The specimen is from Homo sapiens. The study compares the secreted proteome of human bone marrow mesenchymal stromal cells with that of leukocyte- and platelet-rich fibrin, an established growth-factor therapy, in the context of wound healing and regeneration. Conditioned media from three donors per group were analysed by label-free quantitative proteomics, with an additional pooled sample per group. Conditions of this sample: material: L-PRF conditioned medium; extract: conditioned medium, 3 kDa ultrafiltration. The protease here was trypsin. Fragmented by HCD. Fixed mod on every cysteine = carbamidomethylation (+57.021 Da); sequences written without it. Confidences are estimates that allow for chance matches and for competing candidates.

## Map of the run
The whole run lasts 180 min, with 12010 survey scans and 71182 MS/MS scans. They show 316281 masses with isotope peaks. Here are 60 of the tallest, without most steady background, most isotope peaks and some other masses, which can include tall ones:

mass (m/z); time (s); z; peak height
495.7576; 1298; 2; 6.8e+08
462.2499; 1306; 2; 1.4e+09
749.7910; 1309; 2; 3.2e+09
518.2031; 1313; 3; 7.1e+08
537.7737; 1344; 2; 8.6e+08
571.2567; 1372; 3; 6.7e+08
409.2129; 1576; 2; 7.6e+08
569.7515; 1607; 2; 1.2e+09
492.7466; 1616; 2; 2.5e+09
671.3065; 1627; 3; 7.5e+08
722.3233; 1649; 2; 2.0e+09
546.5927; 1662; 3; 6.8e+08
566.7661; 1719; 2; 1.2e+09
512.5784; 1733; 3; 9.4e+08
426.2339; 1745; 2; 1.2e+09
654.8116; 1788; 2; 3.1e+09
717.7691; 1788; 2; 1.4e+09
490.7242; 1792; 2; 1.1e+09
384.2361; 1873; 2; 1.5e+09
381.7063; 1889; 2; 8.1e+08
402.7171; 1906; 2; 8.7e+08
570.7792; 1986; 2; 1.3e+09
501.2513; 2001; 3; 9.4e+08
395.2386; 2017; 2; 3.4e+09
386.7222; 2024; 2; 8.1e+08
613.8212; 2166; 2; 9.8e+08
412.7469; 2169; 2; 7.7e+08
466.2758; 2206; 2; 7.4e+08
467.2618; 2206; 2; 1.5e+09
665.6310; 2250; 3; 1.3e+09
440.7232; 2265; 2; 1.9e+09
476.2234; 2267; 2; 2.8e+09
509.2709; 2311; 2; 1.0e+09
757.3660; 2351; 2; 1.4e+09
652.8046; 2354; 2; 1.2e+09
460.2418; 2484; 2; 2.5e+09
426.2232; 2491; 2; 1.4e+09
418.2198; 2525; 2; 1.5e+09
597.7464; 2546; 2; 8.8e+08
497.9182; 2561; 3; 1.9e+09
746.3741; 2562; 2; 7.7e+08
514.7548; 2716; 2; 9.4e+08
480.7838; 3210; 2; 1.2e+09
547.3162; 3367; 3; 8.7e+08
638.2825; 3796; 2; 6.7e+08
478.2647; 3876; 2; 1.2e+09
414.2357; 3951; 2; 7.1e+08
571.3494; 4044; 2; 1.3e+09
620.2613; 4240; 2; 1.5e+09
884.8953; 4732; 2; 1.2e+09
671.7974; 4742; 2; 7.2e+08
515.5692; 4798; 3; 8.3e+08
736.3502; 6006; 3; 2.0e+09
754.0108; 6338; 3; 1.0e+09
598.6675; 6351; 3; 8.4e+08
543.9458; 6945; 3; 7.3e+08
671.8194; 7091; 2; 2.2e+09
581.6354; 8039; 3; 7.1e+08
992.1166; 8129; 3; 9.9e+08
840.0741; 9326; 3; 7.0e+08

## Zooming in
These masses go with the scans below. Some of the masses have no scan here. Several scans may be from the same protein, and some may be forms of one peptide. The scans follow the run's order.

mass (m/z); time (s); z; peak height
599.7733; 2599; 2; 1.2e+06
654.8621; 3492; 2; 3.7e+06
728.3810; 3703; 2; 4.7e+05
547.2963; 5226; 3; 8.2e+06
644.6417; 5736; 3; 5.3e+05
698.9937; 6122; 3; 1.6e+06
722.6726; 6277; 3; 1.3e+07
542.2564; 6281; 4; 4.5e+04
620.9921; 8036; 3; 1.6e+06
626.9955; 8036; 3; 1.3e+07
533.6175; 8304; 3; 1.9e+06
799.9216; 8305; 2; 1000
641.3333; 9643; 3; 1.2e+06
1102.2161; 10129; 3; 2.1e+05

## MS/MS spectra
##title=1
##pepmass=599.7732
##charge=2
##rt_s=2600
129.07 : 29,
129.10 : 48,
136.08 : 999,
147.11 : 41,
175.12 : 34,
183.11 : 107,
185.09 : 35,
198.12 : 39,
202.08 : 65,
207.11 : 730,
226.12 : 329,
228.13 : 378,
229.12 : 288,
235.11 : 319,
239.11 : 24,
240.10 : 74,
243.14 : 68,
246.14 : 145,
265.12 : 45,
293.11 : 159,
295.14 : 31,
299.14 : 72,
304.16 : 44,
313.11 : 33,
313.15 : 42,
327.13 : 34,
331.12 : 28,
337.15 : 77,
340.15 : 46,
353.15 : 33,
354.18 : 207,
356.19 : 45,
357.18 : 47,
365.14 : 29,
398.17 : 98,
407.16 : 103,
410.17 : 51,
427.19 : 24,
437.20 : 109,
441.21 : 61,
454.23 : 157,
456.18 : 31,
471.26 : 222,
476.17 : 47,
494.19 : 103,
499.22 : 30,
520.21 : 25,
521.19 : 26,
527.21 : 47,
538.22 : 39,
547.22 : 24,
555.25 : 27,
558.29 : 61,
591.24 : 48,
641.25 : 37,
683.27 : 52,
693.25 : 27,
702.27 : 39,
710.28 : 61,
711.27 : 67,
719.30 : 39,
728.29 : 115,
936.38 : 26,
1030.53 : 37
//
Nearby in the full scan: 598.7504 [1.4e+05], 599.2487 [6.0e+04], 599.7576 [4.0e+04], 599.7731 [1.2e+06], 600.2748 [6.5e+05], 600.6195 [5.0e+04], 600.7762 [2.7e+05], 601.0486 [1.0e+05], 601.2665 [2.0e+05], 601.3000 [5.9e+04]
Candidate: AYYENSPQQV
Certainty: confident
From: Complement C3 (C3, P01024)
Marked peaks: 136.08 = Y immonium, 207.11 = a2, 228.13 = y2-H2O, 226.12 = int(PQ), 235.11 = b2, 229.12 = y2-NH3, 471.26 = y4, 354.18 = int(PQQ), 293.11 = int(YE), 454.23 = y4-NH3, 246.14 = y2, 728.29 = b6, 494.19 = int(YENS), 407.16 = int(YEN), 398.17 = b3, 299.14 = int(NSP), 202.08 = int(NS), 710.28 = b6-H2O, 441.21 = int(SPQQ), 558.29 = y5, 357.18 = y3-NH3, 527.21 = b4, 265.12 = int(YE-CO), 356.19 = y3-H2O, 313.15 = int(SPQ), 198.12 = int(PQ-CO), 641.25 = b5, 185.09 = int(SP), 327.13 = int(YY), 313.11 = int(ENS-H2O), 295.14 = int(SPQ-H2O), 456.18 = int(YYE), 499.22 = a4, 331.12 = int(ENS), 427.19 = int(NSPQ)

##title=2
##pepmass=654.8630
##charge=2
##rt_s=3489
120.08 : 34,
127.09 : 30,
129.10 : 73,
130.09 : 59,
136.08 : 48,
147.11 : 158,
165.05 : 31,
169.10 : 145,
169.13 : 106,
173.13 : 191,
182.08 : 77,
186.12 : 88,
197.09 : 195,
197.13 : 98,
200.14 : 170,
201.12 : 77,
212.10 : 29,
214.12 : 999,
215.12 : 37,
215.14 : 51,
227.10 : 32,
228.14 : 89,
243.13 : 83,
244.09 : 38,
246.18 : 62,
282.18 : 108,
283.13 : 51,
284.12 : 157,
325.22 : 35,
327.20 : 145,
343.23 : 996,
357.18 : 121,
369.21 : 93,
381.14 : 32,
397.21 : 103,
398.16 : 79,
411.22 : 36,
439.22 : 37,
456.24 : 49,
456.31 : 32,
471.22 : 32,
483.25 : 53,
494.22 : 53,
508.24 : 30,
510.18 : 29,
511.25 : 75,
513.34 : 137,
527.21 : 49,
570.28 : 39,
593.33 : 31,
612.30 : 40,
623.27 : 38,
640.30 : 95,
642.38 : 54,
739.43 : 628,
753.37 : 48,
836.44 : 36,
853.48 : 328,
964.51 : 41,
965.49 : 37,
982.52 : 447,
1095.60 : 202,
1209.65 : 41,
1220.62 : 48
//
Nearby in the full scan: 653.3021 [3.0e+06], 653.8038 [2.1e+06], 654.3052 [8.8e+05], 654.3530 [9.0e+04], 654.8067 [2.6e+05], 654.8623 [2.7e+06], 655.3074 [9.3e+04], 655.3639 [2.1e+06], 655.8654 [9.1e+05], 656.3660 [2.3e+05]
Candidate: VNIENPEGIPVK
Certainty: confident
From: Complement C3 (C3, P01024)
Marked peaks: 214.12 = b2, 343.23 = y3, 739.43 = y7, 982.52 = y9, 853.48 = y8, 1095.60 = y10, 197.09 = b2-NH3, 200.14 = int(NI-CO), 147.11 = y1, 284.12 = int(PEG), 327.20 = b3, 513.34 = y5, 357.18 = int(NIE), 169.13 = int(PV-CO), 397.21 = int(PEGI), 197.13 = int(PV), 228.14 = int(NI), 186.12 = a2, 243.13 = int(IE), 129.10 = y1-H2O, 246.18 = y2, 130.09 = y1-NH3, 642.38 = y6, 483.25 = y9-NH3(2+), 215.14 = int(IE-CO), 456.24 = b4, 1209.65 = y11, 964.51 = y9-H2O, 570.28 = b5, 244.09 = int(EN), 965.49 = y9-NH3, 439.22 = b4-NH3, 325.22 = y3-H2O, 471.22 = int(NIEN), 227.10 = int(PE), 456.31 = y4, 593.33 = int(PEGIPV), 212.10 = int(NP)

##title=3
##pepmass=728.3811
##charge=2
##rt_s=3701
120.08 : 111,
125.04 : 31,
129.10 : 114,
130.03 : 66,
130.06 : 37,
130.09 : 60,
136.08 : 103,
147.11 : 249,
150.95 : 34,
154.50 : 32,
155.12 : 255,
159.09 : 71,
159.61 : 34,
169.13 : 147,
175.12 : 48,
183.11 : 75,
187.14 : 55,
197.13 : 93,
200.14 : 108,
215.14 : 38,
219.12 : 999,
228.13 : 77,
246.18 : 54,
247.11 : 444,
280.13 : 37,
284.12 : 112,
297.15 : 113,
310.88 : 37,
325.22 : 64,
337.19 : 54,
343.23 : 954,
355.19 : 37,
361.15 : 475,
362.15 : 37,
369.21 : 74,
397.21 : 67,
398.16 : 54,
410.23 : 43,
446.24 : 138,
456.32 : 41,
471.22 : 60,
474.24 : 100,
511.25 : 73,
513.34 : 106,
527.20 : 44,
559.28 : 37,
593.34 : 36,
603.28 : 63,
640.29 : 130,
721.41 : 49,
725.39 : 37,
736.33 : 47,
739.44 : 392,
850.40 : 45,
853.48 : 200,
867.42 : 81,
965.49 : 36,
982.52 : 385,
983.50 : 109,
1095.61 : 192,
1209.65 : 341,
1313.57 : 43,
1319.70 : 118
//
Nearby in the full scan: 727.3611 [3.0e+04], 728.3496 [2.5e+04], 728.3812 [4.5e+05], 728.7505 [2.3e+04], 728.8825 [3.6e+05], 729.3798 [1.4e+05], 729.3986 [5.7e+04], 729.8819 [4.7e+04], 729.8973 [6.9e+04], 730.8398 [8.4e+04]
Against scan 2, this peptide measures about 147.04 Da heavier. Shared peaks include that scan's y3, y4, y5, y7, y8, y9, y10 and y11. Moved by the same mass: that scan's b2 to 361.15 (b3 here), b3 to 474.24 (b4 here), b4 to 603.28 (b5 here).
Candidate: M(+15.99)VNIENPEGIPVK
Certainty: confident
From: Complement C3 (C3, P01024)
Marked peaks: 219.12 = a2, 343.23 = y3, 361.15 = b3, 247.11 = b2, 739.44 = y7, 982.52 = y9, 1209.65 = y11, 147.11 = y1, 853.48 = y8, 1095.61 = y10, 169.13 = int(PV-CO), 446.24 = a4, 129.10 = y1-H2O, 297.15 = b3-CH4SO, 284.12 = int(PEG), 200.14 = int(NI-CO), 513.34 = y5, 474.24 = b4, 197.13 = int(PV), 228.13 = int(NI), 183.11 = b2-CH4SO, 397.21 = int(PEGI), 325.22 = y3-H2O, 603.28 = b5, 130.09 = y1-NH3, 246.18 = y2, 398.16 = int(NPEG), 456.32 = y4, 965.49 = y9-NH3

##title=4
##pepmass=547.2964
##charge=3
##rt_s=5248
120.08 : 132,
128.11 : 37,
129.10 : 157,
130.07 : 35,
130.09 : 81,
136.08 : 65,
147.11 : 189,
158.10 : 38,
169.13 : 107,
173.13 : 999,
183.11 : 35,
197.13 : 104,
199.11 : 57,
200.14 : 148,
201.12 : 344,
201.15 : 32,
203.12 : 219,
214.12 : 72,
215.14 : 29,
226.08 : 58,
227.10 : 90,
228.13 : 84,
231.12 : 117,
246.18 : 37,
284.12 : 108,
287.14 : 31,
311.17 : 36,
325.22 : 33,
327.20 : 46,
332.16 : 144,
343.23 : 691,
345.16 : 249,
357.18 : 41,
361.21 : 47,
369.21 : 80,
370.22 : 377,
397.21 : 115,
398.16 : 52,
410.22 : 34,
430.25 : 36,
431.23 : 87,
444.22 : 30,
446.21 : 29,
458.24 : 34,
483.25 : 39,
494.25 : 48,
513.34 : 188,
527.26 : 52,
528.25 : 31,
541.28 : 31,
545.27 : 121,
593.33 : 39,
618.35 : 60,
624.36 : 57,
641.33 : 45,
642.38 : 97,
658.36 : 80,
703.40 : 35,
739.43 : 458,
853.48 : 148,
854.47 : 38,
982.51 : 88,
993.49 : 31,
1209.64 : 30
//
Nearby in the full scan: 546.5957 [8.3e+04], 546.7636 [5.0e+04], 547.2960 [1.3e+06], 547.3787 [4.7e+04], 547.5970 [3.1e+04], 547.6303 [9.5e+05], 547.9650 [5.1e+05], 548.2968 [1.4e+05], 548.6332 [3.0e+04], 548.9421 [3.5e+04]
Against scan 2, the neutral mass is about 331.16 Da heavier. The peaks in common include that scan's y2, y3, y5, y6, y7, y8, y9 and y11. Moved by the same mass: that scan's b2 to 545.27 (b5 here), b3 to 658.36 (b6 here).
Candidate: TVMVNIENPEGIPVK
Certainty: confident
From: Complement C3 (C3, P01024)
Marked peaks: 173.13 = a2, 343.23 = y3, 739.43 = y7, 370.22 = y7(2+), 201.12 = b2, 345.16 = int(MVN), 203.12 = int(VM-CO), 147.11 = y1, 513.34 = y5, 129.10 = y1-H2O, 853.48 = y8, 200.14 = int(NI-CO), 332.16 = b3, 545.27 = b5, 231.12 = int(VM), 397.21 = int(PEGI), 284.12 = int(PEG), 169.13 = int(PV-CO), 197.13 = int(PV), 642.38 = y6, 227.10 = int(PE), 982.51 = y9, 431.23 = b4, 228.13 = int(NI), 130.09 = y1-NH3, 658.36 = b6, 214.12 = int(VN), 199.11 = int(PE-CO), 624.36 = y6-H2O, 527.26 = b5-H2O, 398.16 = int(NPEG), 361.21 = y7-H2O(2+), 327.20 = int(VNI), 641.33 = b6-NH3, 357.18 = int(NIE), 593.33 = int(PEGIPV), 483.25 = y9-NH3(2+), 246.18 = y2, 183.11 = b2-H2O, 458.24 = int(MVNI), 325.22 = y3-H2O, 528.25 = b5-NH3, 1209.64 = y11

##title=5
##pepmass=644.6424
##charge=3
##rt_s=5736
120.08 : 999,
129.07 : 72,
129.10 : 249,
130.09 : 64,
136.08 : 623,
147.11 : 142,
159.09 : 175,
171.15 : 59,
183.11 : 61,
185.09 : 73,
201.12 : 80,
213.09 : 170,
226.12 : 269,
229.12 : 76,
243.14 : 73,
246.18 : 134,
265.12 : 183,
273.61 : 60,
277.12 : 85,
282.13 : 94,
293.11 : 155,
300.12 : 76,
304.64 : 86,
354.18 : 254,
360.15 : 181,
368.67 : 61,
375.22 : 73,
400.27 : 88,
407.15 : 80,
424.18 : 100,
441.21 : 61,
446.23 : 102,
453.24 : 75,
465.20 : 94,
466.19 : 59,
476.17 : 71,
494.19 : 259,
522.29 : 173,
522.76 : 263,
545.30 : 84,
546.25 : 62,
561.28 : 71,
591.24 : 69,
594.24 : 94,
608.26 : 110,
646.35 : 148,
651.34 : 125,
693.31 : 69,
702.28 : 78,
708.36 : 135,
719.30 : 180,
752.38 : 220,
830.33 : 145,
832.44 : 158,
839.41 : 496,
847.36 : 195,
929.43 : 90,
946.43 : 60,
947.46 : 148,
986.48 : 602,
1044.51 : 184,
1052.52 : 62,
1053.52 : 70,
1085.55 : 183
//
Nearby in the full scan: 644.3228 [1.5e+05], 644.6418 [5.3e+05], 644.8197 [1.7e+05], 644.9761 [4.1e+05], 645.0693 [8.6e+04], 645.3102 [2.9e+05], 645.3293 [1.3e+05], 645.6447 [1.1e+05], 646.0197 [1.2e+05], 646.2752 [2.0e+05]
Candidate: YENSPQQVFSTEFEVK
Certainty: confident
From: Complement C3 (C3, P01024)
Marked peaks: 120.08 = F immonium, 136.08 = Y immonium, 986.48 = y8, 839.41 = y7, 226.12 = int(PQ), 494.19 = b4, 354.18 = int(PQQ), 129.10 = y1-H2O, 752.38 = y6, 847.36 = b7, 265.12 = a2, 1085.55 = y9, 719.30 = b6, 522.29 = y4, 293.11 = b2, 830.33 = b7-NH3, 147.11 = y1, 246.18 = y2, 651.34 = y5, 465.20 = int(FSTE), 277.12 = int(EF), 201.12 = int(EV-CO), 407.15 = b3, 702.28 = b6-NH3, 229.12 = int(EV), 453.24 = int(PQQV), 185.09 = int(SP), 375.22 = y3, 476.17 = b4-H2O, 591.24 = b5, 130.09 = y1-NH3, 441.21 = int(SPQQ), 946.43 = b8, 466.19 = a4

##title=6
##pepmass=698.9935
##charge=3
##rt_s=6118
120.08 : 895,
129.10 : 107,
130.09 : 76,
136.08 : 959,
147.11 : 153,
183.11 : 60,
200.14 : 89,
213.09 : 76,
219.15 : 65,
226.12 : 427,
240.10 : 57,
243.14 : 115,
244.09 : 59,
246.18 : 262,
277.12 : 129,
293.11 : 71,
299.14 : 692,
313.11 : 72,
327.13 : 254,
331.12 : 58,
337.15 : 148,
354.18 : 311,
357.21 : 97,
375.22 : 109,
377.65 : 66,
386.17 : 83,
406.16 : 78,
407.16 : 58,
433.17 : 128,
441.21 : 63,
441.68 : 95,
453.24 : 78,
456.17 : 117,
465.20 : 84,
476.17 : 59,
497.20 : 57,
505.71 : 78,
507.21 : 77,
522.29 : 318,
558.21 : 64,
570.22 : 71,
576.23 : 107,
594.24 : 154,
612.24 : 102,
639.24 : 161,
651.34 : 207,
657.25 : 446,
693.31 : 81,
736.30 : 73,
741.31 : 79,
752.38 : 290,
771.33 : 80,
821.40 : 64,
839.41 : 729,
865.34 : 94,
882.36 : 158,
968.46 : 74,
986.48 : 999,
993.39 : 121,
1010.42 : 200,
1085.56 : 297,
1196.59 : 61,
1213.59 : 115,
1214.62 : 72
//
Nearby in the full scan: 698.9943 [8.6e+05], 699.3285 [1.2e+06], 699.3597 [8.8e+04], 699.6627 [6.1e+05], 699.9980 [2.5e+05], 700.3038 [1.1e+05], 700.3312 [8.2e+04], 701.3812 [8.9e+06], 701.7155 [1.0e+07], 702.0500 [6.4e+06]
Against scan 5, this peptide measures about 163.05 Da heavier. Recurring here: that scan's y2, y3, y4, y5, y6, y7, y8 and y9. Shifted by that mass: scan 5's b2 to 456.17 (b3 here), b3 to 570.22 (b4 here), b4 to 657.25 (b5 here), b6 to 882.36 (b7 here), b7 to 1010.42 (b8 here).
Candidate: YYENSPQQVFSTEFEVK
Certainty: confident
From: Complement C3 (C3, P01024)
Marked peaks: 986.48 = y8, 136.08 = Y immonium, 120.08 = F immonium, 839.41 = y7, 299.14 = a2, 657.25 = b5, 226.12 = int(PQ), 522.29 = y4, 354.18 = int(PQQ), 1085.56 = y9, 752.38 = y6, 246.18 = y2, 327.13 = b2, 651.34 = y5, 1010.42 = b8, 639.24 = b5-H2O, 882.36 = b7, 147.11 = y1, 277.12 = int(EF), 993.39 = b8-NH3, 456.17 = b3, 1213.59 = y10, 375.22 = y3, 129.10 = y1-H2O, 357.21 = y3-H2O, 865.34 = b7-NH3, 465.20 = int(FSTE), 693.31 = precursor-NH3(3+), 406.16 = int(EFE), 453.24 = int(PQQV), 507.21 = int(TEFE), 130.09 = y1-NH3, 968.46 = y8-H2O, 736.30 = b6-H2O, 313.11 = int(ENS-H2O), 293.11 = int(YE), 570.22 = b4, 821.40 = y7-H2O, 441.21 = int(SPQQ), 1196.59 = y10-NH3, 244.09 = int(EN), 407.16 = int(YEN), 331.12 = int(ENS)

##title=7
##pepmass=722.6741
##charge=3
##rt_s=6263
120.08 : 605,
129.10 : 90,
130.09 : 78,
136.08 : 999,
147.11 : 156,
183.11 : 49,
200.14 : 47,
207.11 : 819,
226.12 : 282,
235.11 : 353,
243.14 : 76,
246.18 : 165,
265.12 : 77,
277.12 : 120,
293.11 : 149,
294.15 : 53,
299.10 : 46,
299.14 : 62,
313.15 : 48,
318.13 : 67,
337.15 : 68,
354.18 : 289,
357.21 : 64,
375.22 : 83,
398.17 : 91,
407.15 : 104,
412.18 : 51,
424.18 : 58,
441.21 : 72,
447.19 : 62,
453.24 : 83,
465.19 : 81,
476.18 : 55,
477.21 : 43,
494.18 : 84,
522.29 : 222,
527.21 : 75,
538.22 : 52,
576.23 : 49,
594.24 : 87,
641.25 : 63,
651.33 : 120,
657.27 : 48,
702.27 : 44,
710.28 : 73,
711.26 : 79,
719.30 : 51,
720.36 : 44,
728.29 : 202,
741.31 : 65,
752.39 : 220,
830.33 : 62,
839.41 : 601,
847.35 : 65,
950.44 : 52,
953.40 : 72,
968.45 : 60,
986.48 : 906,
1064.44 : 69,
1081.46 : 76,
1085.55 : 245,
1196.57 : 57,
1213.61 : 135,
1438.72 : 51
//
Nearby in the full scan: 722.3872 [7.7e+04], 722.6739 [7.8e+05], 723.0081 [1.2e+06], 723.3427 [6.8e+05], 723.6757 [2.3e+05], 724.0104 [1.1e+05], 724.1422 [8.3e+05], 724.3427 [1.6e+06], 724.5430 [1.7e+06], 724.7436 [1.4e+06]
Against scan 6, this peptide measures about 71.04 Da heavier. The peaks in common include that scan's y3, y4, y5, y6, y7, y8, y9 and y10. Shifted by that mass: that scan's b2 to 398.17 (b3 here), b3 to 527.21 (b4 here), b4 to 641.25 (b5 here), b5 to 728.29 (b6 here), b7 to 953.40 (b8 here).
Candidate: AYYENSPQQVFSTEFEVK
Certainty: confident
From: Complement C3 (C3, P01024)
Marked peaks: 136.08 = Y immonium, 986.48 = y8, 207.11 = a2, 120.08 = F immonium, 839.41 = y7, 235.11 = b2, 354.18 = int(PQQ), 226.12 = int(PQ), 1085.55 = y9, 522.29 = y4, 752.39 = y6, 728.29 = b6, 246.18 = y2, 147.11 = y1, 293.11 = int(YE), 1213.61 = y10, 651.33 = y5, 277.12 = int(EF), 407.15 = int(YEN), 398.17 = b3, 129.10 = y1-H2O, 453.24 = int(PQQV), 375.22 = y3, 465.19 = int(FSTE), 711.26 = b6-NH3, 130.09 = y1-NH3, 265.12 = int(YE-CO), 1081.46 = b9, 527.21 = b4, 710.28 = b6-H2O, 441.21 = int(SPQQ), 953.40 = b8, 357.21 = y3-H2O, 641.25 = b5, 299.14 = int(NSP), 1438.72 = y12, 313.15 = int(SPQ)

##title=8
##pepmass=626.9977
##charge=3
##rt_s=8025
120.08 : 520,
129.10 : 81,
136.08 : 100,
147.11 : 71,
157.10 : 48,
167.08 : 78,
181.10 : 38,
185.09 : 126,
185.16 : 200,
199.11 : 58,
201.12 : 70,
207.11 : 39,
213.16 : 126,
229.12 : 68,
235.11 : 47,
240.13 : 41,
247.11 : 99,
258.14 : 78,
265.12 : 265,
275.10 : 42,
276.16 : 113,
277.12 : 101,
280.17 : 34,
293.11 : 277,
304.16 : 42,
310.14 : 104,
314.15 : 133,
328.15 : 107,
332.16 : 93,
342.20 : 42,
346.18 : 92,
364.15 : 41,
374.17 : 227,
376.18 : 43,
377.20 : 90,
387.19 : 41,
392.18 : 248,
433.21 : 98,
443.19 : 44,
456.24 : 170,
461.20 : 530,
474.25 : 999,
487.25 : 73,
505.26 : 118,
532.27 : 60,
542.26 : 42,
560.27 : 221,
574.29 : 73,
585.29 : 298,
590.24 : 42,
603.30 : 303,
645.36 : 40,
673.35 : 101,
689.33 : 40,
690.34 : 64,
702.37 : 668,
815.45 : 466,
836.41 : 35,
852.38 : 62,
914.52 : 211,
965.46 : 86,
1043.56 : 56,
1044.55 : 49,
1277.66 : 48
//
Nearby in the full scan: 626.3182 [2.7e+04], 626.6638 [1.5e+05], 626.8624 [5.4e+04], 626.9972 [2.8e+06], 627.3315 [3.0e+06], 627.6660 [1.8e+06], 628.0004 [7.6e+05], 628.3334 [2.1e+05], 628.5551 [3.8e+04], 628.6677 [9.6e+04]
Candidate: EYVLPSFEVIVEPTEK
Certainty: confident
From: Complement C3 (C3, P01024)
Marked peaks: 474.25 = y4, 702.37 = y6, 461.20 = int(PSFE), 120.08 = F immonium, 815.45 = y7, 603.30 = y5, 585.29 = y5-H2O, 293.11 = b2, 265.12 = a2, 392.18 = b3, 374.17 = b3-H2O, 560.27 = int(PSFEV), 914.52 = y8, 185.16 = int(VL-CO), 456.24 = y4-H2O, 314.15 = int(PSF-H2O), 185.09 = int(PS), 213.16 = int(VL), 505.26 = b4, 276.16 = y2, 328.15 = int(EPT), 310.14 = int(EPT-H2O), 277.12 = int(FE), 673.35 = int(PSFEVI), 136.08 = Y immonium, 332.16 = int(PSF), 377.20 = y3, 965.46 = b8, 129.10 = y1-H2O, 258.14 = y2-H2O, 167.08 = int(PS-H2O), 487.25 = b4-H2O, 147.11 = y1, 229.12 = y4-NH3(2+), 199.11 = int(PT), 1043.56 = y9, 157.10 = int(PS-CO), 1277.66 = y11, 235.11 = int(SF), 275.10 = b2-H2O, 342.20 = int(EVI), 364.15 = int(SFE), 207.11 = int(SF-CO), 181.10 = int(PT-H2O), 836.41 = b7

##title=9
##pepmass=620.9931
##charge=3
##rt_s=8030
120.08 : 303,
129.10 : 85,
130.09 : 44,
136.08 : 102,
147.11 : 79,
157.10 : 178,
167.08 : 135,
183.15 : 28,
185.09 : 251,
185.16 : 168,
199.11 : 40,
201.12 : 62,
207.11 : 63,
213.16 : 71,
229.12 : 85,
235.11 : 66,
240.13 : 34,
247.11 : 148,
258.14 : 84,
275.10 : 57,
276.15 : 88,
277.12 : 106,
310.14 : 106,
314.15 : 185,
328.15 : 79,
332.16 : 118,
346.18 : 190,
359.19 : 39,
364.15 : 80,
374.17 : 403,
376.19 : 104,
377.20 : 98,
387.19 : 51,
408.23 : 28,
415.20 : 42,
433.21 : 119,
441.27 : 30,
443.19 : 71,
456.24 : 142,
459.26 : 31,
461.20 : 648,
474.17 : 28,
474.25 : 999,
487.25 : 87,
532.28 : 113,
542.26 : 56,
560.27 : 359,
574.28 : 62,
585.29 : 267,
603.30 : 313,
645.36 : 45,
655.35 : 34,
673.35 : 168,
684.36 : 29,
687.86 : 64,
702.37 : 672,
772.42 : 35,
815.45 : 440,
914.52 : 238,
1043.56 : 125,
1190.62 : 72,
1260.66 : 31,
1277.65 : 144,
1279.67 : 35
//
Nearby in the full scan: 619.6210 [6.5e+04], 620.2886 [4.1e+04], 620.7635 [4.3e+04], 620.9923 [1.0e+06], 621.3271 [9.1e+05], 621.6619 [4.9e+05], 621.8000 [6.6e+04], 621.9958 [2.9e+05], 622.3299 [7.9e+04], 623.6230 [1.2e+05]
Against scan 8, this peptide measures about 18.01 Da lighter. The peaks in common include scan 8's y2, y3, y4, y5, y6, y7, y8 and y9. Moved by the same mass: scan 8's b2 to 275.10, b3 to 374.17, b4 to 487.25.
Candidate: (-18.01)-EYVLPSFEVIVEPTEK
Certainty: likely
From: Complement C3 (C3, P01024), if the peptide is right
Marked peaks: 474.25 = y4, 702.37 = y6, 461.20 = int(PSFE), 815.45 = y7, 374.17 = b3, 560.27 = int(PSFEV), 603.30 = y5, 120.08 = F immonium, 585.29 = y5-H2O, 185.09 = int(PS), 914.52 = y8, 346.18 = a3, 314.15 = int(PSF-H2O), 157.10 = int(PS-CO), 673.35 = int(PSFEVI), 185.16 = int(VL-CO), 247.11 = a2, 456.24 = y4-H2O, 167.08 = int(PS-H2O), 1043.56 = y9, 332.16 = int(PSF), 277.12 = int(FE), 310.14 = int(EPT-H2O), 376.19 = int(FEV), 136.08 = Y immonium, 377.20 = y3, 276.15 = y2, 487.25 = b4, 229.12 = y4-NH3(2+), 129.10 = y1-H2O, 258.14 = y2-H2O, 364.15 = int(SFE), 147.11 = y1, 328.15 = int(EPT), 1190.62 = y10, 213.16 = int(VL), 235.11 = int(SF), 687.86 = y12(2+), 207.11 = int(SF-CO), 275.10 = b2, 130.09 = y1-NH3, 199.11 = int(PT), 359.19 = y3-H2O, 459.26 = a4, 441.27 = int(EVIV), 684.36 = y6-H2O, 408.23 = y7(2+)

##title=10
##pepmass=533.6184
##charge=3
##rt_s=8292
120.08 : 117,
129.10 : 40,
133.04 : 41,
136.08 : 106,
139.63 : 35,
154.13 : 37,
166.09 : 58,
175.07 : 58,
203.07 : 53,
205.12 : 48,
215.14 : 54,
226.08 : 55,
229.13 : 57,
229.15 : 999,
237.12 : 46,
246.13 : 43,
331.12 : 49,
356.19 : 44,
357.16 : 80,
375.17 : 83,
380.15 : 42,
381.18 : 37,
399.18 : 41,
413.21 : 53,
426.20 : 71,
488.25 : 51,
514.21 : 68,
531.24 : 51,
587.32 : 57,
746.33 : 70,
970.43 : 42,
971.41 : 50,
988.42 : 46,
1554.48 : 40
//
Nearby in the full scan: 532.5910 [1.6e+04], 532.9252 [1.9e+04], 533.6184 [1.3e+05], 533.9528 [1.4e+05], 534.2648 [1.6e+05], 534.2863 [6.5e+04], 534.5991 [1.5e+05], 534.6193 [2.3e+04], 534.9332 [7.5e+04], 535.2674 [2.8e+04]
Candidate: QDSLSSQNQLGVLPL
Certainty: probable
From: Complement C3 (C3, P01024)
Marked peaks: 229.15 = y2, 426.20 = b4-H2O, 746.33 = b7, 514.21 = b5-NH3, 175.07 = int(SS), 226.08 = b2-H2O, 203.07 = int(DS), 531.24 = b5, 971.41 = b9-NH3, 331.12 = b3, 988.42 = b9, 356.19 = int(NQL)

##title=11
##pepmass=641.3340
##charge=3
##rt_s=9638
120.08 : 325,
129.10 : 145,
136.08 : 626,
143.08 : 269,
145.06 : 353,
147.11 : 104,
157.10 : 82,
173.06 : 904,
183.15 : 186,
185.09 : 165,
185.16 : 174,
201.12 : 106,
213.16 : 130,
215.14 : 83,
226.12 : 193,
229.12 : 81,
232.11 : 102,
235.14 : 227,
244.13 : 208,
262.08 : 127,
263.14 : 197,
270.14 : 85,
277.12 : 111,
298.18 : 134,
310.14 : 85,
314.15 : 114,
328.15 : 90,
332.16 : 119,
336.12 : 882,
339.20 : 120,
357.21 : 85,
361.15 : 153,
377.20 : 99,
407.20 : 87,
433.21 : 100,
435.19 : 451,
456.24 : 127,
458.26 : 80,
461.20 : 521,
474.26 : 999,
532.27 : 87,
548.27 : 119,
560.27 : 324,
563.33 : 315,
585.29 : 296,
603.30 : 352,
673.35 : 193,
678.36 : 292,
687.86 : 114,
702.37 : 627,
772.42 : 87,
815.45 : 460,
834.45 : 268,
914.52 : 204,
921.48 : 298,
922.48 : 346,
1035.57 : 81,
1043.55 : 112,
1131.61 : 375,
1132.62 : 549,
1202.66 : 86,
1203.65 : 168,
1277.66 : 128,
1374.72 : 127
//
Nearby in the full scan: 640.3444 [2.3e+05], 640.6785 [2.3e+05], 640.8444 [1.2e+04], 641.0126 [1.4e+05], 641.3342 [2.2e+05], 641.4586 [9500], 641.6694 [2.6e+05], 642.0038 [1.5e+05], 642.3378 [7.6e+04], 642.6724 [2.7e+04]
Compared with scan 8, this peptide measures about 43.01 Da heavier. Recurring here: that scan's y1, y4, y5, y6, y7, y8 and y11. Shifted by that mass: scan 8's b2 to 336.12, b3 to 435.19, b4 to 548.27.
Candidate: (+43.01)-EYVLPSFEVIVEPTEK
Certainty: probable
From: Complement C3 (C3, P01024)
Marked peaks: 474.26 = y4, 173.06 = b1, 336.12 = b2, 702.37 = y6, 136.08 = Y immonium, 461.20 = int(PSFE), 815.45 = y7, 435.19 = b3, 145.06 = a1, 603.30 = y5, 120.08 = F immonium, 560.27 = int(PSFEV), 585.29 = y5-H2O, 235.14 = int(YV-CO), 914.52 = y8, 263.14 = int(YV), 673.35 = int(PSFEVI), 185.16 = int(VL-CO), 185.09 = int(PS), 129.10 = y1-H2O, 298.18 = int(LPS), 213.16 = int(VL), 1277.66 = y11, 456.24 = y4-H2O, 1374.72 = y12, 548.27 = b4, 687.86 = y12(2+), 277.12 = int(FE), 147.11 = y1, 328.15 = int(EPT), 407.20 = a3, 310.14 = int(EPT-H2O), 157.10 = int(PS-CO), 229.12 = y4-NH3(2+)

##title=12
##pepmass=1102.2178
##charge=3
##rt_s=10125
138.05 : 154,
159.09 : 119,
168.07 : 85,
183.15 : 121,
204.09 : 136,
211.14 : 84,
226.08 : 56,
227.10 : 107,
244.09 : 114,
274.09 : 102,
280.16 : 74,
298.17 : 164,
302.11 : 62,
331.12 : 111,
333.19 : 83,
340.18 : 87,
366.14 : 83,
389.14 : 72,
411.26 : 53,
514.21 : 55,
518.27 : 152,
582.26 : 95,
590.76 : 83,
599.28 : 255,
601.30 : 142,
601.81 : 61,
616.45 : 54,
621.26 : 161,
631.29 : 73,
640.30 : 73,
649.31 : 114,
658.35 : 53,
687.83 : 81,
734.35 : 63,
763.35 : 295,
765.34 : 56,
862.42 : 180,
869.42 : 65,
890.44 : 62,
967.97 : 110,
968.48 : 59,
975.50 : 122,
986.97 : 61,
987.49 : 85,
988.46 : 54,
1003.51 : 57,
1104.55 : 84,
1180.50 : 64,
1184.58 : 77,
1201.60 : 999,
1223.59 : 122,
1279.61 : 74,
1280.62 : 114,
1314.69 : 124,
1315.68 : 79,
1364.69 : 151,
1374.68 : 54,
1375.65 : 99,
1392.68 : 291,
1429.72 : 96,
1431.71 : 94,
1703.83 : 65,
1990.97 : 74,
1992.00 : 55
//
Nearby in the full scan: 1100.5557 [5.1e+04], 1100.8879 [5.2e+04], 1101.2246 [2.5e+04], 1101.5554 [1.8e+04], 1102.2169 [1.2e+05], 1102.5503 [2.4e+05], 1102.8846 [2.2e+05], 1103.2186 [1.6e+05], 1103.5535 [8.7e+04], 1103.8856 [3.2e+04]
Candidate: unassigned

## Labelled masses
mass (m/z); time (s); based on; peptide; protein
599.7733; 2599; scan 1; AYYENSPQQV; C3
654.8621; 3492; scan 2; VNIENPEGIPVK; C3
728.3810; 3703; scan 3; M(+15.99)VNIENPEGIPVK; C3
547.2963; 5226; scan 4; TVMVNIENPEGIPVK; C3
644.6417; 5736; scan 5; YENSPQQVFSTEFEVK; C3
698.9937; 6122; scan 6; YYENSPQQVFSTEFEVK; C3
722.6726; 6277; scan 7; AYYENSPQQVFSTEFEVK; C3
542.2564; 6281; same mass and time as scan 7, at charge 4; AYYENSPQQVFSTEFEVK; C3
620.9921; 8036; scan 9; (-18.01)-EYVLPSFEVIVEPTEK (uncertain); C3, if the peptide is right
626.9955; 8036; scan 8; EYVLPSFEVIVEPTEK; C3
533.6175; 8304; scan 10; QDSLSSQNQLGVLPL; C3
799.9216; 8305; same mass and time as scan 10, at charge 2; QDSLSSQNQLGVLPL; C3
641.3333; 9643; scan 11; (+43.01)-EYVLPSFEVIVEPTEK; C3
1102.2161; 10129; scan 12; unknown; -

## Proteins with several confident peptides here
- Scans 1, 2, 3, 4, 5, 6, 7, 8, 10 and 11: 9 peptides of Complement C3 (C3, P01024). These scans cover residues 162-191 and 208-241 of its 1663 residues. Scan 9 may belong here too.